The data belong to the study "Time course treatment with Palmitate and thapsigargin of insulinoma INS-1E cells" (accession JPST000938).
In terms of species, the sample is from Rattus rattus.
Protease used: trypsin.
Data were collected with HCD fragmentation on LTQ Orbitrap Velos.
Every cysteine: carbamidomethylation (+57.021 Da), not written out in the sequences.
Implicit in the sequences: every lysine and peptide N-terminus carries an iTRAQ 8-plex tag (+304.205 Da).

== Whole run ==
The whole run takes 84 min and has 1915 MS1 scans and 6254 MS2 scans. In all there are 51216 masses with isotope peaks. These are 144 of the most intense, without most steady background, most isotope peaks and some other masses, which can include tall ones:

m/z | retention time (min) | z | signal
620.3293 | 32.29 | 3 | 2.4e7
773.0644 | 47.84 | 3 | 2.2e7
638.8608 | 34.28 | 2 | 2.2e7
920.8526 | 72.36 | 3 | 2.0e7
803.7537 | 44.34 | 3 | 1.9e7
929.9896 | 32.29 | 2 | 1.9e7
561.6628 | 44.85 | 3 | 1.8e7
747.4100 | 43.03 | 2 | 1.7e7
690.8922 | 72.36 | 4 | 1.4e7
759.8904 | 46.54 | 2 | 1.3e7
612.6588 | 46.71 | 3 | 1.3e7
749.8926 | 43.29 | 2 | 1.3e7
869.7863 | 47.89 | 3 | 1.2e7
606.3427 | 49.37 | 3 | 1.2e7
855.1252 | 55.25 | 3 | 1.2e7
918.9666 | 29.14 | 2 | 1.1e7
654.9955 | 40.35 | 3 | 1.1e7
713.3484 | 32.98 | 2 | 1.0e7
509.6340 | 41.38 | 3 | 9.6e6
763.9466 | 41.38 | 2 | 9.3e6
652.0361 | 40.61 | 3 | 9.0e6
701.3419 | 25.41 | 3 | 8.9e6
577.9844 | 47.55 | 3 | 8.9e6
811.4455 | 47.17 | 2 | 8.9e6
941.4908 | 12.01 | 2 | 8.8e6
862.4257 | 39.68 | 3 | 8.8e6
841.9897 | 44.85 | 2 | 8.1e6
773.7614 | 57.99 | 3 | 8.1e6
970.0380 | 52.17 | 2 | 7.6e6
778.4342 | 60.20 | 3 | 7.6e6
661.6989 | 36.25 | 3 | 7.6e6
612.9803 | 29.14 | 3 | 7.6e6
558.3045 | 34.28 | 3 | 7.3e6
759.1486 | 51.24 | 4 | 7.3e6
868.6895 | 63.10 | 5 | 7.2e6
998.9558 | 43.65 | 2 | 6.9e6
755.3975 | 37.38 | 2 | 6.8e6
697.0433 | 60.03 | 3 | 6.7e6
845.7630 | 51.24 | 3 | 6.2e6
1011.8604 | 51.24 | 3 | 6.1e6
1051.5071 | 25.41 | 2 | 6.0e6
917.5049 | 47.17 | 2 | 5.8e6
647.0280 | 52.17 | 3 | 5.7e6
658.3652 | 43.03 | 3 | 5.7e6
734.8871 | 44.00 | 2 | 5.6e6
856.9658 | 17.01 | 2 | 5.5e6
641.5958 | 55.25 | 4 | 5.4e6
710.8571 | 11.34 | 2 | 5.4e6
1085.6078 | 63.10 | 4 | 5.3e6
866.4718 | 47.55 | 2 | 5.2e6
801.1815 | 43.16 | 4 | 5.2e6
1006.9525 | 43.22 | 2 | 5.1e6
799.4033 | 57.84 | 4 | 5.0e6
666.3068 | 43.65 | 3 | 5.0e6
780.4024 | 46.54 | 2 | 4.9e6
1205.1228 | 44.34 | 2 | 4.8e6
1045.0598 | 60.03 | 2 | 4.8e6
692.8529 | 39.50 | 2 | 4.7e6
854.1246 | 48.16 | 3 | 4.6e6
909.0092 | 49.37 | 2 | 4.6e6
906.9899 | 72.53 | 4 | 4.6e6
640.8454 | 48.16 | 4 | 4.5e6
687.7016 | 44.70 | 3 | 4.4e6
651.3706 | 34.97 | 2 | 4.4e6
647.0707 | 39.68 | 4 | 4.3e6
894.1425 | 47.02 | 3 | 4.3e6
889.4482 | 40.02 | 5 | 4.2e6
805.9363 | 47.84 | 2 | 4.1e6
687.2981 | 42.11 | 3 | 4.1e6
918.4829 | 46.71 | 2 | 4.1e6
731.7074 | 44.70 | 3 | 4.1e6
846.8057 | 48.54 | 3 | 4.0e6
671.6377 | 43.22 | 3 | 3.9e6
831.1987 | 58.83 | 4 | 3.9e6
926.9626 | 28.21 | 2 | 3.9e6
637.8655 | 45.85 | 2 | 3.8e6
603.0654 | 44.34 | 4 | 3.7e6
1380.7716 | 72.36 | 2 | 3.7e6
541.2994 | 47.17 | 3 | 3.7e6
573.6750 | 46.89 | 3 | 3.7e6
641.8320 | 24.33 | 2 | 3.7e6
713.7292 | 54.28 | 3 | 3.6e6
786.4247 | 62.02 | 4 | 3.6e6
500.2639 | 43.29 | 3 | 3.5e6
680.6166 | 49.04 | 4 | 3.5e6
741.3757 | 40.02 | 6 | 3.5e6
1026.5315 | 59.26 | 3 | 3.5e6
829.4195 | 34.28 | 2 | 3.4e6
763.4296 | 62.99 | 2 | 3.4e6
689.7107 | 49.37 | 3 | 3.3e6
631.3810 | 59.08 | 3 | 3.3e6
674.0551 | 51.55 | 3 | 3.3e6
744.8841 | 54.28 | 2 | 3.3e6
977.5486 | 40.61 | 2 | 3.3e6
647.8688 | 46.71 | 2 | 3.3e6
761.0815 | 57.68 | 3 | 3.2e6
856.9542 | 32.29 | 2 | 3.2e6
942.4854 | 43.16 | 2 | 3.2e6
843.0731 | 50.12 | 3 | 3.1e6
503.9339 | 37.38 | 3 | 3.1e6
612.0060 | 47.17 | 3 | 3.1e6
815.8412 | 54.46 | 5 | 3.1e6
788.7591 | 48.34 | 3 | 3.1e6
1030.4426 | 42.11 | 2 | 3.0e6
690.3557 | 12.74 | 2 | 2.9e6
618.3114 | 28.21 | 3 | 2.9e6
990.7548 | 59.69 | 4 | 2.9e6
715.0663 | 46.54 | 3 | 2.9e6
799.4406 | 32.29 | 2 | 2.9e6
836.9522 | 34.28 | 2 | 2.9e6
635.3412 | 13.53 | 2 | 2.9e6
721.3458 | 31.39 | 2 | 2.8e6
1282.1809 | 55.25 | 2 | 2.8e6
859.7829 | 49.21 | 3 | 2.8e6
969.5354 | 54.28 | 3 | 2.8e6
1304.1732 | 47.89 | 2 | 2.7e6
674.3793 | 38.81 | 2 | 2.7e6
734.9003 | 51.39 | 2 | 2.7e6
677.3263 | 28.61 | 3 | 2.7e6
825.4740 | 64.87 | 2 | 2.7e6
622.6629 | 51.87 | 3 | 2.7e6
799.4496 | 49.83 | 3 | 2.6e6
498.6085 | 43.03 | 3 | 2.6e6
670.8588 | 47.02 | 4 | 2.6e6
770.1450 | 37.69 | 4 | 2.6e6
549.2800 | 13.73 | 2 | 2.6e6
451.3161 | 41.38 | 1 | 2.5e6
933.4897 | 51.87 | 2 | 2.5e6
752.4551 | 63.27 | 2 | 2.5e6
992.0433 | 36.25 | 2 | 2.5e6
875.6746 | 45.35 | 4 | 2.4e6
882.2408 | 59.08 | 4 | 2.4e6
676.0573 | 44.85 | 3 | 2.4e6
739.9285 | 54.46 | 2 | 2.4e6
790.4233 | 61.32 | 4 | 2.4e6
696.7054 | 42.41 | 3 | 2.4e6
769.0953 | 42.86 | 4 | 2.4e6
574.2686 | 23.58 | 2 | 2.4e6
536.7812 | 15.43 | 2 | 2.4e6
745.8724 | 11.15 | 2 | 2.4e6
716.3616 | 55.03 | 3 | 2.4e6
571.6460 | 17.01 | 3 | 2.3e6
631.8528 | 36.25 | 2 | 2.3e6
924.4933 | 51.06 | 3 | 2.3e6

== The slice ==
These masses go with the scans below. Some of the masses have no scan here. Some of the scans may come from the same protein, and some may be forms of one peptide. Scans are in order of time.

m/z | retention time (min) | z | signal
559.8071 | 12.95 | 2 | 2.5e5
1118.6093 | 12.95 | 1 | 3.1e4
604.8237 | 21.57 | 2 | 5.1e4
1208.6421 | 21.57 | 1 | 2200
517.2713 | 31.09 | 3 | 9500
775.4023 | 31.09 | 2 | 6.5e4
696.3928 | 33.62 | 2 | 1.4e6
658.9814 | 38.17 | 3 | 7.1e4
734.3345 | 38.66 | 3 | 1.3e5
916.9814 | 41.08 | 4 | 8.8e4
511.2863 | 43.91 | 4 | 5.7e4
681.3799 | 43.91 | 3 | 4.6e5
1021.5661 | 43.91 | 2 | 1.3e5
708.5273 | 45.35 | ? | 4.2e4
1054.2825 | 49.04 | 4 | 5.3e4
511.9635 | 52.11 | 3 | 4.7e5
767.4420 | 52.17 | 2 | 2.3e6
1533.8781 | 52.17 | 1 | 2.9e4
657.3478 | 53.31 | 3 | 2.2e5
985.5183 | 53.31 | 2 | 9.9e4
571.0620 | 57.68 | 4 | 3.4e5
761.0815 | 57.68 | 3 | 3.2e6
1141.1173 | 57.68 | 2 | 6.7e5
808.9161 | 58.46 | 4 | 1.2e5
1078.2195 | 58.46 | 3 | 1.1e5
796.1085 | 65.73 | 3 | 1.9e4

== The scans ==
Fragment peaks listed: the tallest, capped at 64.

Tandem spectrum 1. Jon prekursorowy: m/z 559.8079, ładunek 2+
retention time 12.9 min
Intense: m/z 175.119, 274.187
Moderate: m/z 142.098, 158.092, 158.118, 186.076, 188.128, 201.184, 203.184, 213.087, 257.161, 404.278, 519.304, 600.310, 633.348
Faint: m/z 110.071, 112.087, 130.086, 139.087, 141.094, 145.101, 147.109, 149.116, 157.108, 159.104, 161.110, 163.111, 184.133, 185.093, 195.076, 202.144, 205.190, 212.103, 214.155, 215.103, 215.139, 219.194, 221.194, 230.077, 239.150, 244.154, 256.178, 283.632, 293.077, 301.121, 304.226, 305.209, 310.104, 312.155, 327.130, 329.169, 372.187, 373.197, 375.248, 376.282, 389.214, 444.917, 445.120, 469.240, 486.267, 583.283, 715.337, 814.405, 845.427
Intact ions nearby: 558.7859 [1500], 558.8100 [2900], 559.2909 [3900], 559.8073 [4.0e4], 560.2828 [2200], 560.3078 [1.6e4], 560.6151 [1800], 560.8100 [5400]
First choice: VDNPDVR
How sure: 0.99
Source protein: Hepatoma-derived growth factor-related protein 2 (Hdgfl2, Q925G1, Rattus norvegicus)
Fragment ions: 274.187 -> y2, 175.119 -> y1, 600.310 -> y5, 519.304 -> b2, 257.161 -> y2-NH3, 404.278 -> b1, 633.348 -> b3, 158.092 -> y1-NH3, 213.087 -> int. PD, 469.240 -> y4-NH3, 583.283 -> y5-NH3, 486.267 -> y4, 305.209 -> tag ion, 376.282 -> a1, 312.155 -> int. PDV, 212.103 -> int. NP, 372.187 -> y3-NH3, 715.337 -> y6, 845.427 -> b5, 230.077 -> int. DN, 389.214 -> y3, 112.087 -> imm(R-NH3), 157.108 -> y1-H2O, 327.130 -> int. DNP, 215.103 -> int. DV, 256.178 -> y2-H2O, 185.093 -> int. PD-CO

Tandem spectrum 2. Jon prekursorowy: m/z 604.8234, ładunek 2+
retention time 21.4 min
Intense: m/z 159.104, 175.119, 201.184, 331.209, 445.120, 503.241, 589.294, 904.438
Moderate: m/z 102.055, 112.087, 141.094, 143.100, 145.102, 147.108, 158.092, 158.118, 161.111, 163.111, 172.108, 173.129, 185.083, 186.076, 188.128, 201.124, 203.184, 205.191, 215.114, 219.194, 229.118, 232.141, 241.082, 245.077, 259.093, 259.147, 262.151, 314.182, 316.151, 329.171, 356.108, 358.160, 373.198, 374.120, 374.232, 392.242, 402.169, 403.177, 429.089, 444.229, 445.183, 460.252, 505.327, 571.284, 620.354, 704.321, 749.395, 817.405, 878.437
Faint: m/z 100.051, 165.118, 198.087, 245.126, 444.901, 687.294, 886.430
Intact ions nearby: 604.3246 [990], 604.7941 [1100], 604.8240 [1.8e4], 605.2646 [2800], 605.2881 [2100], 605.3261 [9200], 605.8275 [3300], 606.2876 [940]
First choice: SLDEEVGR
How sure: 0.99
Source protein: Envoplakin (Evpl, A6HKV2, Rattus norvegicus)
Fragment ions: 175.119 -> y1, 589.294 -> y5, 331.209 -> y3, 158.092 -> y1-NH3, 620.354 -> b3, 215.114 -> y2-NH3, 460.252 -> y4, 374.120 -> int. DEE, 392.242 -> b1, 749.395 -> b4, 704.321 -> y6, 232.141 -> y2, 571.284 -> y5-H2O, 112.087 -> imm(R-NH3), 314.182 -> y3-NH3, 878.437 -> b5, 102.055 -> imm(E), 817.405 -> y7, 505.327 -> b2, 356.108 -> int. DEE-H2O, 358.160 -> int. LDE, 687.294 -> y6-NH3

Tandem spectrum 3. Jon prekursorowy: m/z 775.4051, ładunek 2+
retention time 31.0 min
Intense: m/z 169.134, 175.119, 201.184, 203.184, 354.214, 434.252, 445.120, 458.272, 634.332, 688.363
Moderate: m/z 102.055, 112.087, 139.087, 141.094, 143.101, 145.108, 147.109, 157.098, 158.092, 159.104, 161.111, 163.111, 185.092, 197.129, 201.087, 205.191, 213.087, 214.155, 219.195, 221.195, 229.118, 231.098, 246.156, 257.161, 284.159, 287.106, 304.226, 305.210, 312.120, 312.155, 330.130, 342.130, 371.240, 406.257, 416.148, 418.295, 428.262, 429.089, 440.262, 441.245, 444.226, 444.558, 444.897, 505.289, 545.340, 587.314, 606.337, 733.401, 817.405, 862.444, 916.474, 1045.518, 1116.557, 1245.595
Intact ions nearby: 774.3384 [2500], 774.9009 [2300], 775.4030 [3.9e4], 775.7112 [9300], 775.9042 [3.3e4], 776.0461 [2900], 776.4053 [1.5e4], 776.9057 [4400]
First choice: EAEVETESPVR
How sure: 0.99
Source protein: peptidylprolyl isomerase (Fkbp11, A6KCA2, Rattus norvegicus)
Fragment ions: 175.119 -> y1, 434.252 -> b1, 458.272 -> y4, 354.214 -> y3-NH3, 634.332 -> b3, 169.134 -> int. PV-CO, 688.363 -> y6, 371.240 -> y3, 505.289 -> b2, 197.129 -> int. PV, 441.245 -> y4-NH3, 916.474 -> y8, 158.092 -> y1-NH3, 1116.557 -> y10, 733.401 -> b4, 102.055 -> imm(E), 257.161 -> y2-NH3, 862.444 -> b5, 185.092 -> int. SP, 157.098 -> int. SP-CO, 817.405 -> y7, 213.087 -> int. ET-H2O, 229.118 -> int. EV, 201.087 -> int. AE, 606.337 -> a3, 406.257 -> a1, 231.098 -> int. ET, 587.314 -> y5, 112.087 -> imm(R-NH3), 1045.518 -> y9, 284.159 -> int. SPV, 305.210 -> tag ion, 440.262 -> y4-H2O

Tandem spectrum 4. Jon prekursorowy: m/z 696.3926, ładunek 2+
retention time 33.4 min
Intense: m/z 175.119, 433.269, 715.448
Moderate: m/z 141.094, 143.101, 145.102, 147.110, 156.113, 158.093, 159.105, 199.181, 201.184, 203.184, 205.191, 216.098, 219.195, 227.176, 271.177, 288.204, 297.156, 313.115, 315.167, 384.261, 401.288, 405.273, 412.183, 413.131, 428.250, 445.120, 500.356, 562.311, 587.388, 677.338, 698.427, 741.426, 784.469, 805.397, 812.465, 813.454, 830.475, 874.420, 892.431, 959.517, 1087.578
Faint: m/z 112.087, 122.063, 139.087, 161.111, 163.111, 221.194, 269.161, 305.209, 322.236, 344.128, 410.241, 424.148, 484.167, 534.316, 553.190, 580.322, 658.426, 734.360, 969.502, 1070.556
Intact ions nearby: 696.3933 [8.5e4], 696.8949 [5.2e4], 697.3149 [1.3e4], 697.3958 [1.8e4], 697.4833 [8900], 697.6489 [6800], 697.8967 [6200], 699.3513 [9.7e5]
First choice: QQPAGRAGFR
How sure: 0.60
Next best: EQGESRILR (0.20)
The fragments do not clearly separate these candidates.
Source protein: ELAV-like protein (Elavl2, A0ABK0LVM2, Rattus norvegicus), if the peptide is right
Fragment ions for the first candidate: 175.119 -> y1, 433.269 -> b1, 158.093 -> y1-NH3, 959.517 -> y9, 405.273 -> a1, 305.209 -> tag ion, 112.087 -> imm(R-NH3)

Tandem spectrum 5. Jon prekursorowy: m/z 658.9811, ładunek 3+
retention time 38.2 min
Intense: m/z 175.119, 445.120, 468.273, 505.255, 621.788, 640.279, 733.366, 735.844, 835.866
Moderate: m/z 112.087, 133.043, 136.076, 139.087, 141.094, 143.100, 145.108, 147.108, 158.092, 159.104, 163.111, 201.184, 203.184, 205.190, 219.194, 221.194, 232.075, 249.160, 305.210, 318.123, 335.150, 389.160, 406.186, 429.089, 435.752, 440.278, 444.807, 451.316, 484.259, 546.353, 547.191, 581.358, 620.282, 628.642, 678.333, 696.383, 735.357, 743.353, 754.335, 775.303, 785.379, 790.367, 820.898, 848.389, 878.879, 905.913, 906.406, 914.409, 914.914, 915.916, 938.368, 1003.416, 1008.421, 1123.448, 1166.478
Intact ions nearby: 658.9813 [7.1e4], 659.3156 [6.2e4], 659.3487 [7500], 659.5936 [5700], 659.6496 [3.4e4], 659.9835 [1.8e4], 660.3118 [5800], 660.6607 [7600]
First choice: YIDRDCDLDVACR
How sure: 0.99
Source protein: Aldehyde dehydrogenase family 3 member A2 (Aldh3a2, P30839, Rattus norvegicus)
Fragment ions: 505.255 -> y4, 735.844 -> b9²⁺, 733.366 -> y6, 175.119 -> y1, 621.788 -> b7²⁺, 468.273 -> b1, 640.279 -> y10²⁺, 620.282 -> y5, 318.123 -> y2-NH3, 696.383 -> b3, 406.186 -> y3, 133.043 -> imm(C(cam)), 484.259 -> b5²⁺, 1008.421 -> y8, 389.160 -> y3-NH3, 754.335 -> y12²⁺, 785.379 -> b10²⁺, 158.092 -> y1-NH3, 136.076 -> imm(Y), 581.358 -> b2, 848.389 -> y7, 1123.448 -> y9, 440.278 -> a1, 305.210 -> tag ion, 232.075 -> int. AC, 335.150 -> y2, 112.087 -> imm(R-NH3), 820.898 -> b11²⁺, 547.191 -> int. DRDC, 678.333 -> b8²⁺

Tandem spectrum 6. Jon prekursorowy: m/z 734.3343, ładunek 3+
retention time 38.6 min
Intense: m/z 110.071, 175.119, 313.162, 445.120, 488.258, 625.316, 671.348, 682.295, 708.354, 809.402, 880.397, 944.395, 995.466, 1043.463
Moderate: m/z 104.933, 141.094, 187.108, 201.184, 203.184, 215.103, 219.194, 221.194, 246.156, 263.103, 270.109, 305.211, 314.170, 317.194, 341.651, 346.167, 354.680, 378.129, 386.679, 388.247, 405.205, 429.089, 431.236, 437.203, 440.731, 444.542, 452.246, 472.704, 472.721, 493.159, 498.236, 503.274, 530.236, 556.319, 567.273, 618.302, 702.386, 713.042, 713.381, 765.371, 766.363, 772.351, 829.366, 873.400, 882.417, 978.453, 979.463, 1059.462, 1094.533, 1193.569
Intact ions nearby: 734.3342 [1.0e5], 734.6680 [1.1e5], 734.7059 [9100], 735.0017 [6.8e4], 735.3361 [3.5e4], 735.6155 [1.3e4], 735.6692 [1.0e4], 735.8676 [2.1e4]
First choice: M[+15.9949]DDFDVVDATM[+15.9949]HGNAAR
How sure: 0.99
Source protein: Histone-lysine N-methyltransferase 2B (Kmt2b, A0A0G2K1E3, Rattus norvegicus)
Fragment ions: 944.395 -> b5, 488.258 -> y5, 880.397 -> b5-CH4SO, 625.316 -> y6, 995.466 -> y10-CH4SO, 313.162 -> y6²⁺, 809.402 -> y8-CH4SO, 708.354 -> y7-CH4SO, 1043.463 -> b6, 175.119 -> y1, 682.295 -> b3, 110.071 -> imm(H), 979.463 -> b6-CH4SO, 618.302 -> b3-CH4SO, 452.246 -> b1, 1094.533 -> y11-CH4SO, 1059.462 -> y10, 503.274 -> b2-CH4SO, 263.103 -> int. DF, 215.103 -> int. DV, 829.366 -> b4, 772.351 -> y7, 567.273 -> b2, 431.236 -> y4, 765.371 -> b4-CH4SO, 873.400 -> y8, 354.680 -> y7-CH4SO²⁺, 493.159 -> int. DDFD, 498.236 -> y10-CH4SO²⁺, 187.108 -> int. DV-CO, 386.679 -> y7²⁺, 405.205 -> y8-CH4SO²⁺, 378.129 -> int. DDF, 1193.569 -> b8-CH4SO, 305.211 -> tag ion, 530.236 -> y10²⁺, 246.156 -> y2, 317.194 -> y3, 314.170 -> int. DVV, 472.721 -> y9²⁺, 766.363 -> b4-CH4SO M+1, 437.203 -> y8²⁺

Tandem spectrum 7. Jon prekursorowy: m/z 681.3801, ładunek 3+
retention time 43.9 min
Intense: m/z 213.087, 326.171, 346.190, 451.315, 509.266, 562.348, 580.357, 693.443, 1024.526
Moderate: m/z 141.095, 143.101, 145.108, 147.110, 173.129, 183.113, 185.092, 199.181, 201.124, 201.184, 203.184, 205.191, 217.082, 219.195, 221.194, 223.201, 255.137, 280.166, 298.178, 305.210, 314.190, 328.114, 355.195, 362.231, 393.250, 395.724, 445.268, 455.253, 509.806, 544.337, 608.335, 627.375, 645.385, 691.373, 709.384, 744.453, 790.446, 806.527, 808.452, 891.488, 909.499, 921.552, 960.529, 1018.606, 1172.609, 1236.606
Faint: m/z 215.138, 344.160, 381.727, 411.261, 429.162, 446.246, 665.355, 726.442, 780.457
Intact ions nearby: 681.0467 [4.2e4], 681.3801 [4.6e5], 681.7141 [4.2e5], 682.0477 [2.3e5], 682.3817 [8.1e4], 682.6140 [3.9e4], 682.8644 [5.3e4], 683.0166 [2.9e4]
First choice: GM[+15.9949]VTVTDPDLIEK
How sure: 0.99
Source protein: Ubiquitin-like modifier activating enzyme 6 (Uba6, A0ABK0LTY5, Rattus norvegicus)
Fragment ions: 580.357 -> y2, 213.087 -> int. DP, 451.315 -> y1, 693.443 -> y3, 1024.526 -> b7, 509.266 -> b2, 326.171 -> int. PDL, 562.348 -> y2-H2O, 709.384 -> b4, 960.529 -> b7-CH4SO, 608.335 -> b3, 691.373 -> b4-H2O, 808.452 -> b5, 328.114 -> int. DPD, 362.231 -> b1, 1018.606 -> y6, 1236.606 -> b9, 806.527 -> y4, 909.499 -> b6, 185.092 -> int. DP-CO, 645.385 -> b4-CH4SO, 201.124 -> int. VT, 790.446 -> b5-H2O, 445.268 -> b2-CH4SO, 544.337 -> b3-CH4SO, 305.210 -> tag ion, 744.453 -> b5-CH4SO, 921.552 -> y5, 1172.609 -> b9-CH4SO, 173.129 -> int. VT-CO, 509.806 -> y6²⁺, 217.082 -> int. TD, 183.113 -> int. VT-H2O, 891.488 -> b6-H2O, 780.457 -> a5, 429.162 -> int. TDPD

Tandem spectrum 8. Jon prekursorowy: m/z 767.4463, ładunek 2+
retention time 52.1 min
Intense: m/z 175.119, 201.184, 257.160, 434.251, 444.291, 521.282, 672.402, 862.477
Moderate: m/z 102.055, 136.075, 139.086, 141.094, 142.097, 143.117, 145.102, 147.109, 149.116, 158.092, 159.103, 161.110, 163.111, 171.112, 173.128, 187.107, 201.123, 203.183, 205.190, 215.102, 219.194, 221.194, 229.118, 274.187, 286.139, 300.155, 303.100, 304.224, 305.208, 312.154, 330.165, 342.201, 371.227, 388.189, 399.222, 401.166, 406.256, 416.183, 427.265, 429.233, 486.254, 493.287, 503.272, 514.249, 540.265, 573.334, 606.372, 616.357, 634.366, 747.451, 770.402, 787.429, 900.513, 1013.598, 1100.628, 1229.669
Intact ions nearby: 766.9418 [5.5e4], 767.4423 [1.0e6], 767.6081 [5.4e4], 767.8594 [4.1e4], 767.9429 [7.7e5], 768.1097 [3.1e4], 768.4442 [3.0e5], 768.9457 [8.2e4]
First choice: ESIIDVEGIVR
How sure: 0.90
Source protein: Aspartate--tRNA ligase, cytoplasmic (Dars1, P15178, Rattus norvegicus)
Fragment ions: 672.402 -> y6, 175.119 -> y1, 444.291 -> y4, 434.251 -> b1, 521.282 -> b2, 257.160 -> y2-NH3, 862.477 -> b5, 634.366 -> b3, 286.139 -> int. VEG, 503.272 -> b2-H2O, 787.429 -> y7, 229.118 -> int. ID, 158.092 -> y1-NH3, 401.166 -> int. DVEG, 1100.628 -> y10, 274.187 -> y2, 900.513 -> y8, 606.372 -> a3, 573.334 -> y5, 201.123 -> int. SI, 616.357 -> b3-H2O, 429.233 -> int. SIID, 173.128 -> int. SI-CO, 399.222 -> int. VEGI, 187.107 -> int. DV-CO, 493.287 -> a2, 427.265 -> y4-NH3, 406.256 -> a1, 747.451 -> b4, 300.155 -> int. EGI, 342.201 -> int. IID, 143.117 -> int. GI-CO, 215.102 -> int. DV, 1013.598 -> y9, 171.112 -> int. GI, 770.402 -> y7-NH3, 305.208 -> tag ion, 102.055 -> imm(E)

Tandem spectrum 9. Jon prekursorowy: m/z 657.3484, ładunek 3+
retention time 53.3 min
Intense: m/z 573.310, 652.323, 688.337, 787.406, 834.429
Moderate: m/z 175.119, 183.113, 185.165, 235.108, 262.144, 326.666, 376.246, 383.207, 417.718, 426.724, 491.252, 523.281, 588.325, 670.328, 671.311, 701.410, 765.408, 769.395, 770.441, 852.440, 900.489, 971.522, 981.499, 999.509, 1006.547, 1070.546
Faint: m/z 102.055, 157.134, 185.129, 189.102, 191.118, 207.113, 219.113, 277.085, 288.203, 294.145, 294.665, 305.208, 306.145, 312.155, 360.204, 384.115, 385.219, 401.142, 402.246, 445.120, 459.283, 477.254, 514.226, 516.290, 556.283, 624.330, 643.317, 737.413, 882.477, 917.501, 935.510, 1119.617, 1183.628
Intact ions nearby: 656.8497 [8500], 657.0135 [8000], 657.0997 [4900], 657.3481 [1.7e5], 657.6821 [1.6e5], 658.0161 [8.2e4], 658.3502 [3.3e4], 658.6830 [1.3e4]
First choice: AM[+15.9949]ELSFALVN[+0.9840]GNNIR
How sure: 0.99
Source protein: AP-1 complex subunit gamma (Ap1g1, A0A8I5Y697, Rattus norvegicus)
Fragment ions: 688.337 -> y6, 573.310 -> y5, 787.406 -> y7, 652.323 -> b3, 834.429 -> b5-H2O, 852.440 -> b5, 376.246 -> b1, 1070.546 -> b7, 765.408 -> b4, 900.489 -> y8, 523.281 -> b2, 175.119 -> y1, 671.311 -> y6-NH3, 999.509 -> b6, 971.522 -> y9, 588.325 -> b3-CH4SO, 1006.547 -> b7-CH4SO, 981.499 -> b6-H2O, 701.410 -> b4-CH4SO, 235.108 -> int. SF, 288.203 -> y2, 207.113 -> int. SF-CO, 935.510 -> b6-CH4SO, 459.283 -> b2-CH4SO, 516.290 -> y4, 306.145 -> int. SFA, 157.134 -> int. AL-CO, 624.330 -> a3, 219.113 -> int. FA, 401.142 -> int. N[+0.9840]GNN, 277.085 -> int. M[+15.9949]E, 385.219 -> y3-NH3, 556.283 -> y5-NH3, 185.129 -> int. AL, 1183.628 -> b8, 305.208 -> tag ion, 102.055 -> imm(E), 402.246 -> y3, 737.413 -> a4, 191.118 -> int. FA-CO, 1119.617 -> b8-CH4SO

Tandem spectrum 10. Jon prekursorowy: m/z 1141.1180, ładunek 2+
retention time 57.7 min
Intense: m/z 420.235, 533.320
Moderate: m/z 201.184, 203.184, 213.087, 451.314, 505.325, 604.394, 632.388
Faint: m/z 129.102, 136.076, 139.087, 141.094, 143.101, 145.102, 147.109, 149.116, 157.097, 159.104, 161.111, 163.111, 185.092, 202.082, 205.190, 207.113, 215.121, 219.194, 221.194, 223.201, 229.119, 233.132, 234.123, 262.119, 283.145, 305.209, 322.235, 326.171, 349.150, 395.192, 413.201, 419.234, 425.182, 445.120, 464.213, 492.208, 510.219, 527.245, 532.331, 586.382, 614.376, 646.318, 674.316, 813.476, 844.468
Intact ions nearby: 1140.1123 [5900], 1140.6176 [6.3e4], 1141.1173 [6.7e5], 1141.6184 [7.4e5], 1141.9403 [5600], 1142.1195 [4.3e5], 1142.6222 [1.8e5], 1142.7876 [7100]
First choice: DLVPDLSNFYAQYK
How sure: 0.99
Source protein: Succinate dehydrogenase [ubiquinone] iron-sulfur subunit, mitochondrial (Sdhb, P21913, Rattus norvegicus)
Fragment ions: 420.235 -> b1, 533.320 -> b2, 632.388 -> b3, 505.325 -> a2, 213.087 -> int. PD, 604.394 -> a3, 451.314 -> y1, 136.076 -> imm(Y), 614.376 -> y2, 326.171 -> int. PDL, 844.468 -> b5, 349.150 -> int. SNF, 202.082 -> int. SN, 674.316 -> int. PDLSNF, 305.209 -> tag ion, 413.201 -> int. PDLS, 527.245 -> int. PDLSN, 234.123 -> int. NF-CO, 425.182 -> int. NFY, 229.119 -> int. DL, 185.092 -> int. PD-CO, 813.476 -> y4, 262.119 -> int. NF

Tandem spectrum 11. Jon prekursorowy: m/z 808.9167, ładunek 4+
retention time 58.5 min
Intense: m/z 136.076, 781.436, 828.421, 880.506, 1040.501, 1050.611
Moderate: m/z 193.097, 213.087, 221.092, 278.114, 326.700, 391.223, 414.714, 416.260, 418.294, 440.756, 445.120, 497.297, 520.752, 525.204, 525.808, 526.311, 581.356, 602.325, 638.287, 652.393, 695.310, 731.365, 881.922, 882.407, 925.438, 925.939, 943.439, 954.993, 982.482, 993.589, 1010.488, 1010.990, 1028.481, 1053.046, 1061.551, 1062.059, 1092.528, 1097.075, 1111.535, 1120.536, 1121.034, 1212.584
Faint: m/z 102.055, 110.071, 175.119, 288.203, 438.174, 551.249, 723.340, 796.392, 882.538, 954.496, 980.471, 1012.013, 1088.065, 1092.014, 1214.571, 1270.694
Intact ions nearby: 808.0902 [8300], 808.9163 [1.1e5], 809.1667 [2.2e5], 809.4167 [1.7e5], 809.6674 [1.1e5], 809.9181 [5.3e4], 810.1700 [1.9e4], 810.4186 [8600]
First choice: IYAEVLGYGLSGDAGHITAPDPEGEGALR
How sure: 0.99
Source protein: 3-oxoacyl-[acyl-carrier-protein] synthase, mitochondrial (Oxsm, G3V6R7, Rattus norvegicus)
Fragment ions: 828.421 -> y8, 781.436 -> b4, 880.506 -> b5, 136.076 -> imm(Y), 1040.501 -> y10, 1050.611 -> b7, 418.294 -> b1, 1010.990 -> y21²⁺ M+1, 414.714 -> y8²⁺, 925.939 -> y19²⁺ M+1, 602.325 -> y6, 1212.584 -> y12, 1121.034 -> y23²⁺ M+1, 581.356 -> b2, 652.393 -> b3, 1111.535 -> y11, 1010.488 -> y21²⁺, 993.589 -> b6, 925.438 -> y19²⁺, 416.260 -> y4, 1097.075 -> b19²⁺, 1062.059 -> b18²⁺ M+1, 881.922 -> y18²⁺, 278.114 -> int. GYG, 1120.536 -> y23²⁺, 213.087 -> int. PD, 520.752 -> y10²⁺, 221.092 -> int. GY, 1092.528 -> y22²⁺ M+1, 193.097 -> int. GY-CO, 954.993 -> b16²⁺ M+1, 1061.551 -> b18²⁺, 731.365 -> y7, 943.439 -> y9, 288.203 -> y2, 175.119 -> y1, 102.055 -> imm(E), 1088.065 -> b19-H2O²⁺, 1092.014 -> y22²⁺, 954.496 -> b16²⁺, 1270.694 -> b9, 110.071 -> imm(H)

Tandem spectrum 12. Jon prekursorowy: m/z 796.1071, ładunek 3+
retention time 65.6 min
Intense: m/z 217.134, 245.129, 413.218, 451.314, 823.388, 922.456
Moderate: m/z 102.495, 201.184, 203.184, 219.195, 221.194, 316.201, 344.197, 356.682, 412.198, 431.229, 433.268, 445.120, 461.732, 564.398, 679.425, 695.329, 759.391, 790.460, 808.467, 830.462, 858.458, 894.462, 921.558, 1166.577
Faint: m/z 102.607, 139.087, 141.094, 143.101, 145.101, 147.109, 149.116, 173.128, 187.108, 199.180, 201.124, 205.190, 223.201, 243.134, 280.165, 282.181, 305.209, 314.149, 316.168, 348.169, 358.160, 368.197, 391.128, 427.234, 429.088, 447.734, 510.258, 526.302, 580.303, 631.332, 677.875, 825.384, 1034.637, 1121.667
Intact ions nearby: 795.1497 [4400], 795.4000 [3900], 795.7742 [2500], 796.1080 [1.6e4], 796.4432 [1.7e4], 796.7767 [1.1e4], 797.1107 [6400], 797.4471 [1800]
First choice: QM[+15.9949]DQVPFVSLIEDLK
How sure: 0.99
Source protein: Kinectin 1 (Ktn1, A0A8I6A4W2, Rattus norvegicus)
Fragment ions: 922.456 -> b5, 451.314 -> y1, 823.388 -> b4, 245.129 -> int. PF, 217.134 -> int. PF-CO, 808.467 -> y4, 564.398 -> y2, 679.425 -> y3, 858.458 -> b5-CH4SO, 921.558 -> y5, 433.268 -> b1, 344.197 -> int. VPF, 894.462 -> a5, 759.391 -> b4-CH4SO, 695.329 -> b3, 431.229 -> int. PFVS, 1166.577 -> b7, 790.460 -> y4-H2O, 305.209 -> tag ion, 580.303 -> b2, 1121.667 -> y7, 631.332 -> b3-CH4SO, 358.160 -> int. IED, 201.124 -> int. SL, 173.128 -> int. SL-CO, 243.134 -> int. IE, 1034.637 -> y6, 391.128 -> int. M[+15.9949]DQ, 187.108 -> int. VS

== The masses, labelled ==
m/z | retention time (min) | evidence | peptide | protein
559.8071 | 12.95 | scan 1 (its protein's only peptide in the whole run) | VDNPDVR | Hdgfl2 (rests on one peptide)
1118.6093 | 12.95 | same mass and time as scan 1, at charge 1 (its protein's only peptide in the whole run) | VDNPDVR | Hdgfl2 (rests on one peptide)
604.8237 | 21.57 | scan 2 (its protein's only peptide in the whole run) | SLDEEVGR | Evpl (rests on one peptide)
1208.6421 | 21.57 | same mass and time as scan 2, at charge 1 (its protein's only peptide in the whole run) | SLDEEVGR | Evpl (rests on one peptide)
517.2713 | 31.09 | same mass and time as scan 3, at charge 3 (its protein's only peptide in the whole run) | EAEVETESPVR | Fkbp11 (rests on one peptide)
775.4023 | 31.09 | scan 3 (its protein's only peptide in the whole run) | EAEVETESPVR | Fkbp11 (rests on one peptide)
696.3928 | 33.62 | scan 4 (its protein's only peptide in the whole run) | QQPAGRAGFR (uncertain) | Elavl2, if the peptide is right (rests on one peptide)
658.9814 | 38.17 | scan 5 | YIDRDCDLDVACR | Aldh3a2
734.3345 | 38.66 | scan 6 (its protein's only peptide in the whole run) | M[+15.9949]DDFDVVDATM[+15.9949]HGNAAR | Kmt2b (rests on one peptide)
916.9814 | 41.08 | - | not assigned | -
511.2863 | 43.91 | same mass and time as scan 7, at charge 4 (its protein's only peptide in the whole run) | GM[+15.9949]VTVTDPDLIEK | Uba6 (rests on one peptide)
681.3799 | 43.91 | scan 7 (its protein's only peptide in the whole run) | GM[+15.9949]VTVTDPDLIEK | Uba6 (rests on one peptide)
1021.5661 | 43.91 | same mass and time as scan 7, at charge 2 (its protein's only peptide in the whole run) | GM[+15.9949]VTVTDPDLIEK | Uba6 (rests on one peptide)
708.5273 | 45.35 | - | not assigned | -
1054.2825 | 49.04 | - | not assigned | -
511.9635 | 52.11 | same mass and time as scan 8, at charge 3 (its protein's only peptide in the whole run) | ESIIDVEGIVR | Dars1 (rests on one peptide)
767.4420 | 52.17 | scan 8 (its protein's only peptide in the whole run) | ESIIDVEGIVR | Dars1 (rests on one peptide)
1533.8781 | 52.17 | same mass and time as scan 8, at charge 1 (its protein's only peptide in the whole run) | ESIIDVEGIVR | Dars1 (rests on one peptide)
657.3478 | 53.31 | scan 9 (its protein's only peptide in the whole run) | AM[+15.9949]ELSFALVN[+0.9840]GNNIR | Ap1g1 (rests on one peptide)
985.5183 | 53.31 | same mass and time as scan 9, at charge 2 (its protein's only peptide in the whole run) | AM[+15.9949]ELSFALVN[+0.9840]GNNIR | Ap1g1 (rests on one peptide)
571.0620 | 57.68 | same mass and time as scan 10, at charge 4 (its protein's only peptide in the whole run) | DLVPDLSNFYAQYK | Sdhb (rests on one peptide)
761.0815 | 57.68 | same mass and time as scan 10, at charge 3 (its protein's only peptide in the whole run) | DLVPDLSNFYAQYK | Sdhb (rests on one peptide)
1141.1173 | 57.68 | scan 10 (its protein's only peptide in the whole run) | DLVPDLSNFYAQYK | Sdhb (rests on one peptide)
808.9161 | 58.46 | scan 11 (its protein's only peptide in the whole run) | IYAEVLGYGLSGDAGHITAPDPEGEGALR | Oxsm (rests on one peptide)
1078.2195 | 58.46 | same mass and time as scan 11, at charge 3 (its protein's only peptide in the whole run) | IYAEVLGYGLSGDAGHITAPDPEGEGALR | Oxsm (rests on one peptide)
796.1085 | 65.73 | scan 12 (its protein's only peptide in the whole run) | QM[+15.9949]DQVPFVSLIEDLK | Ktn1 (rests on one peptide)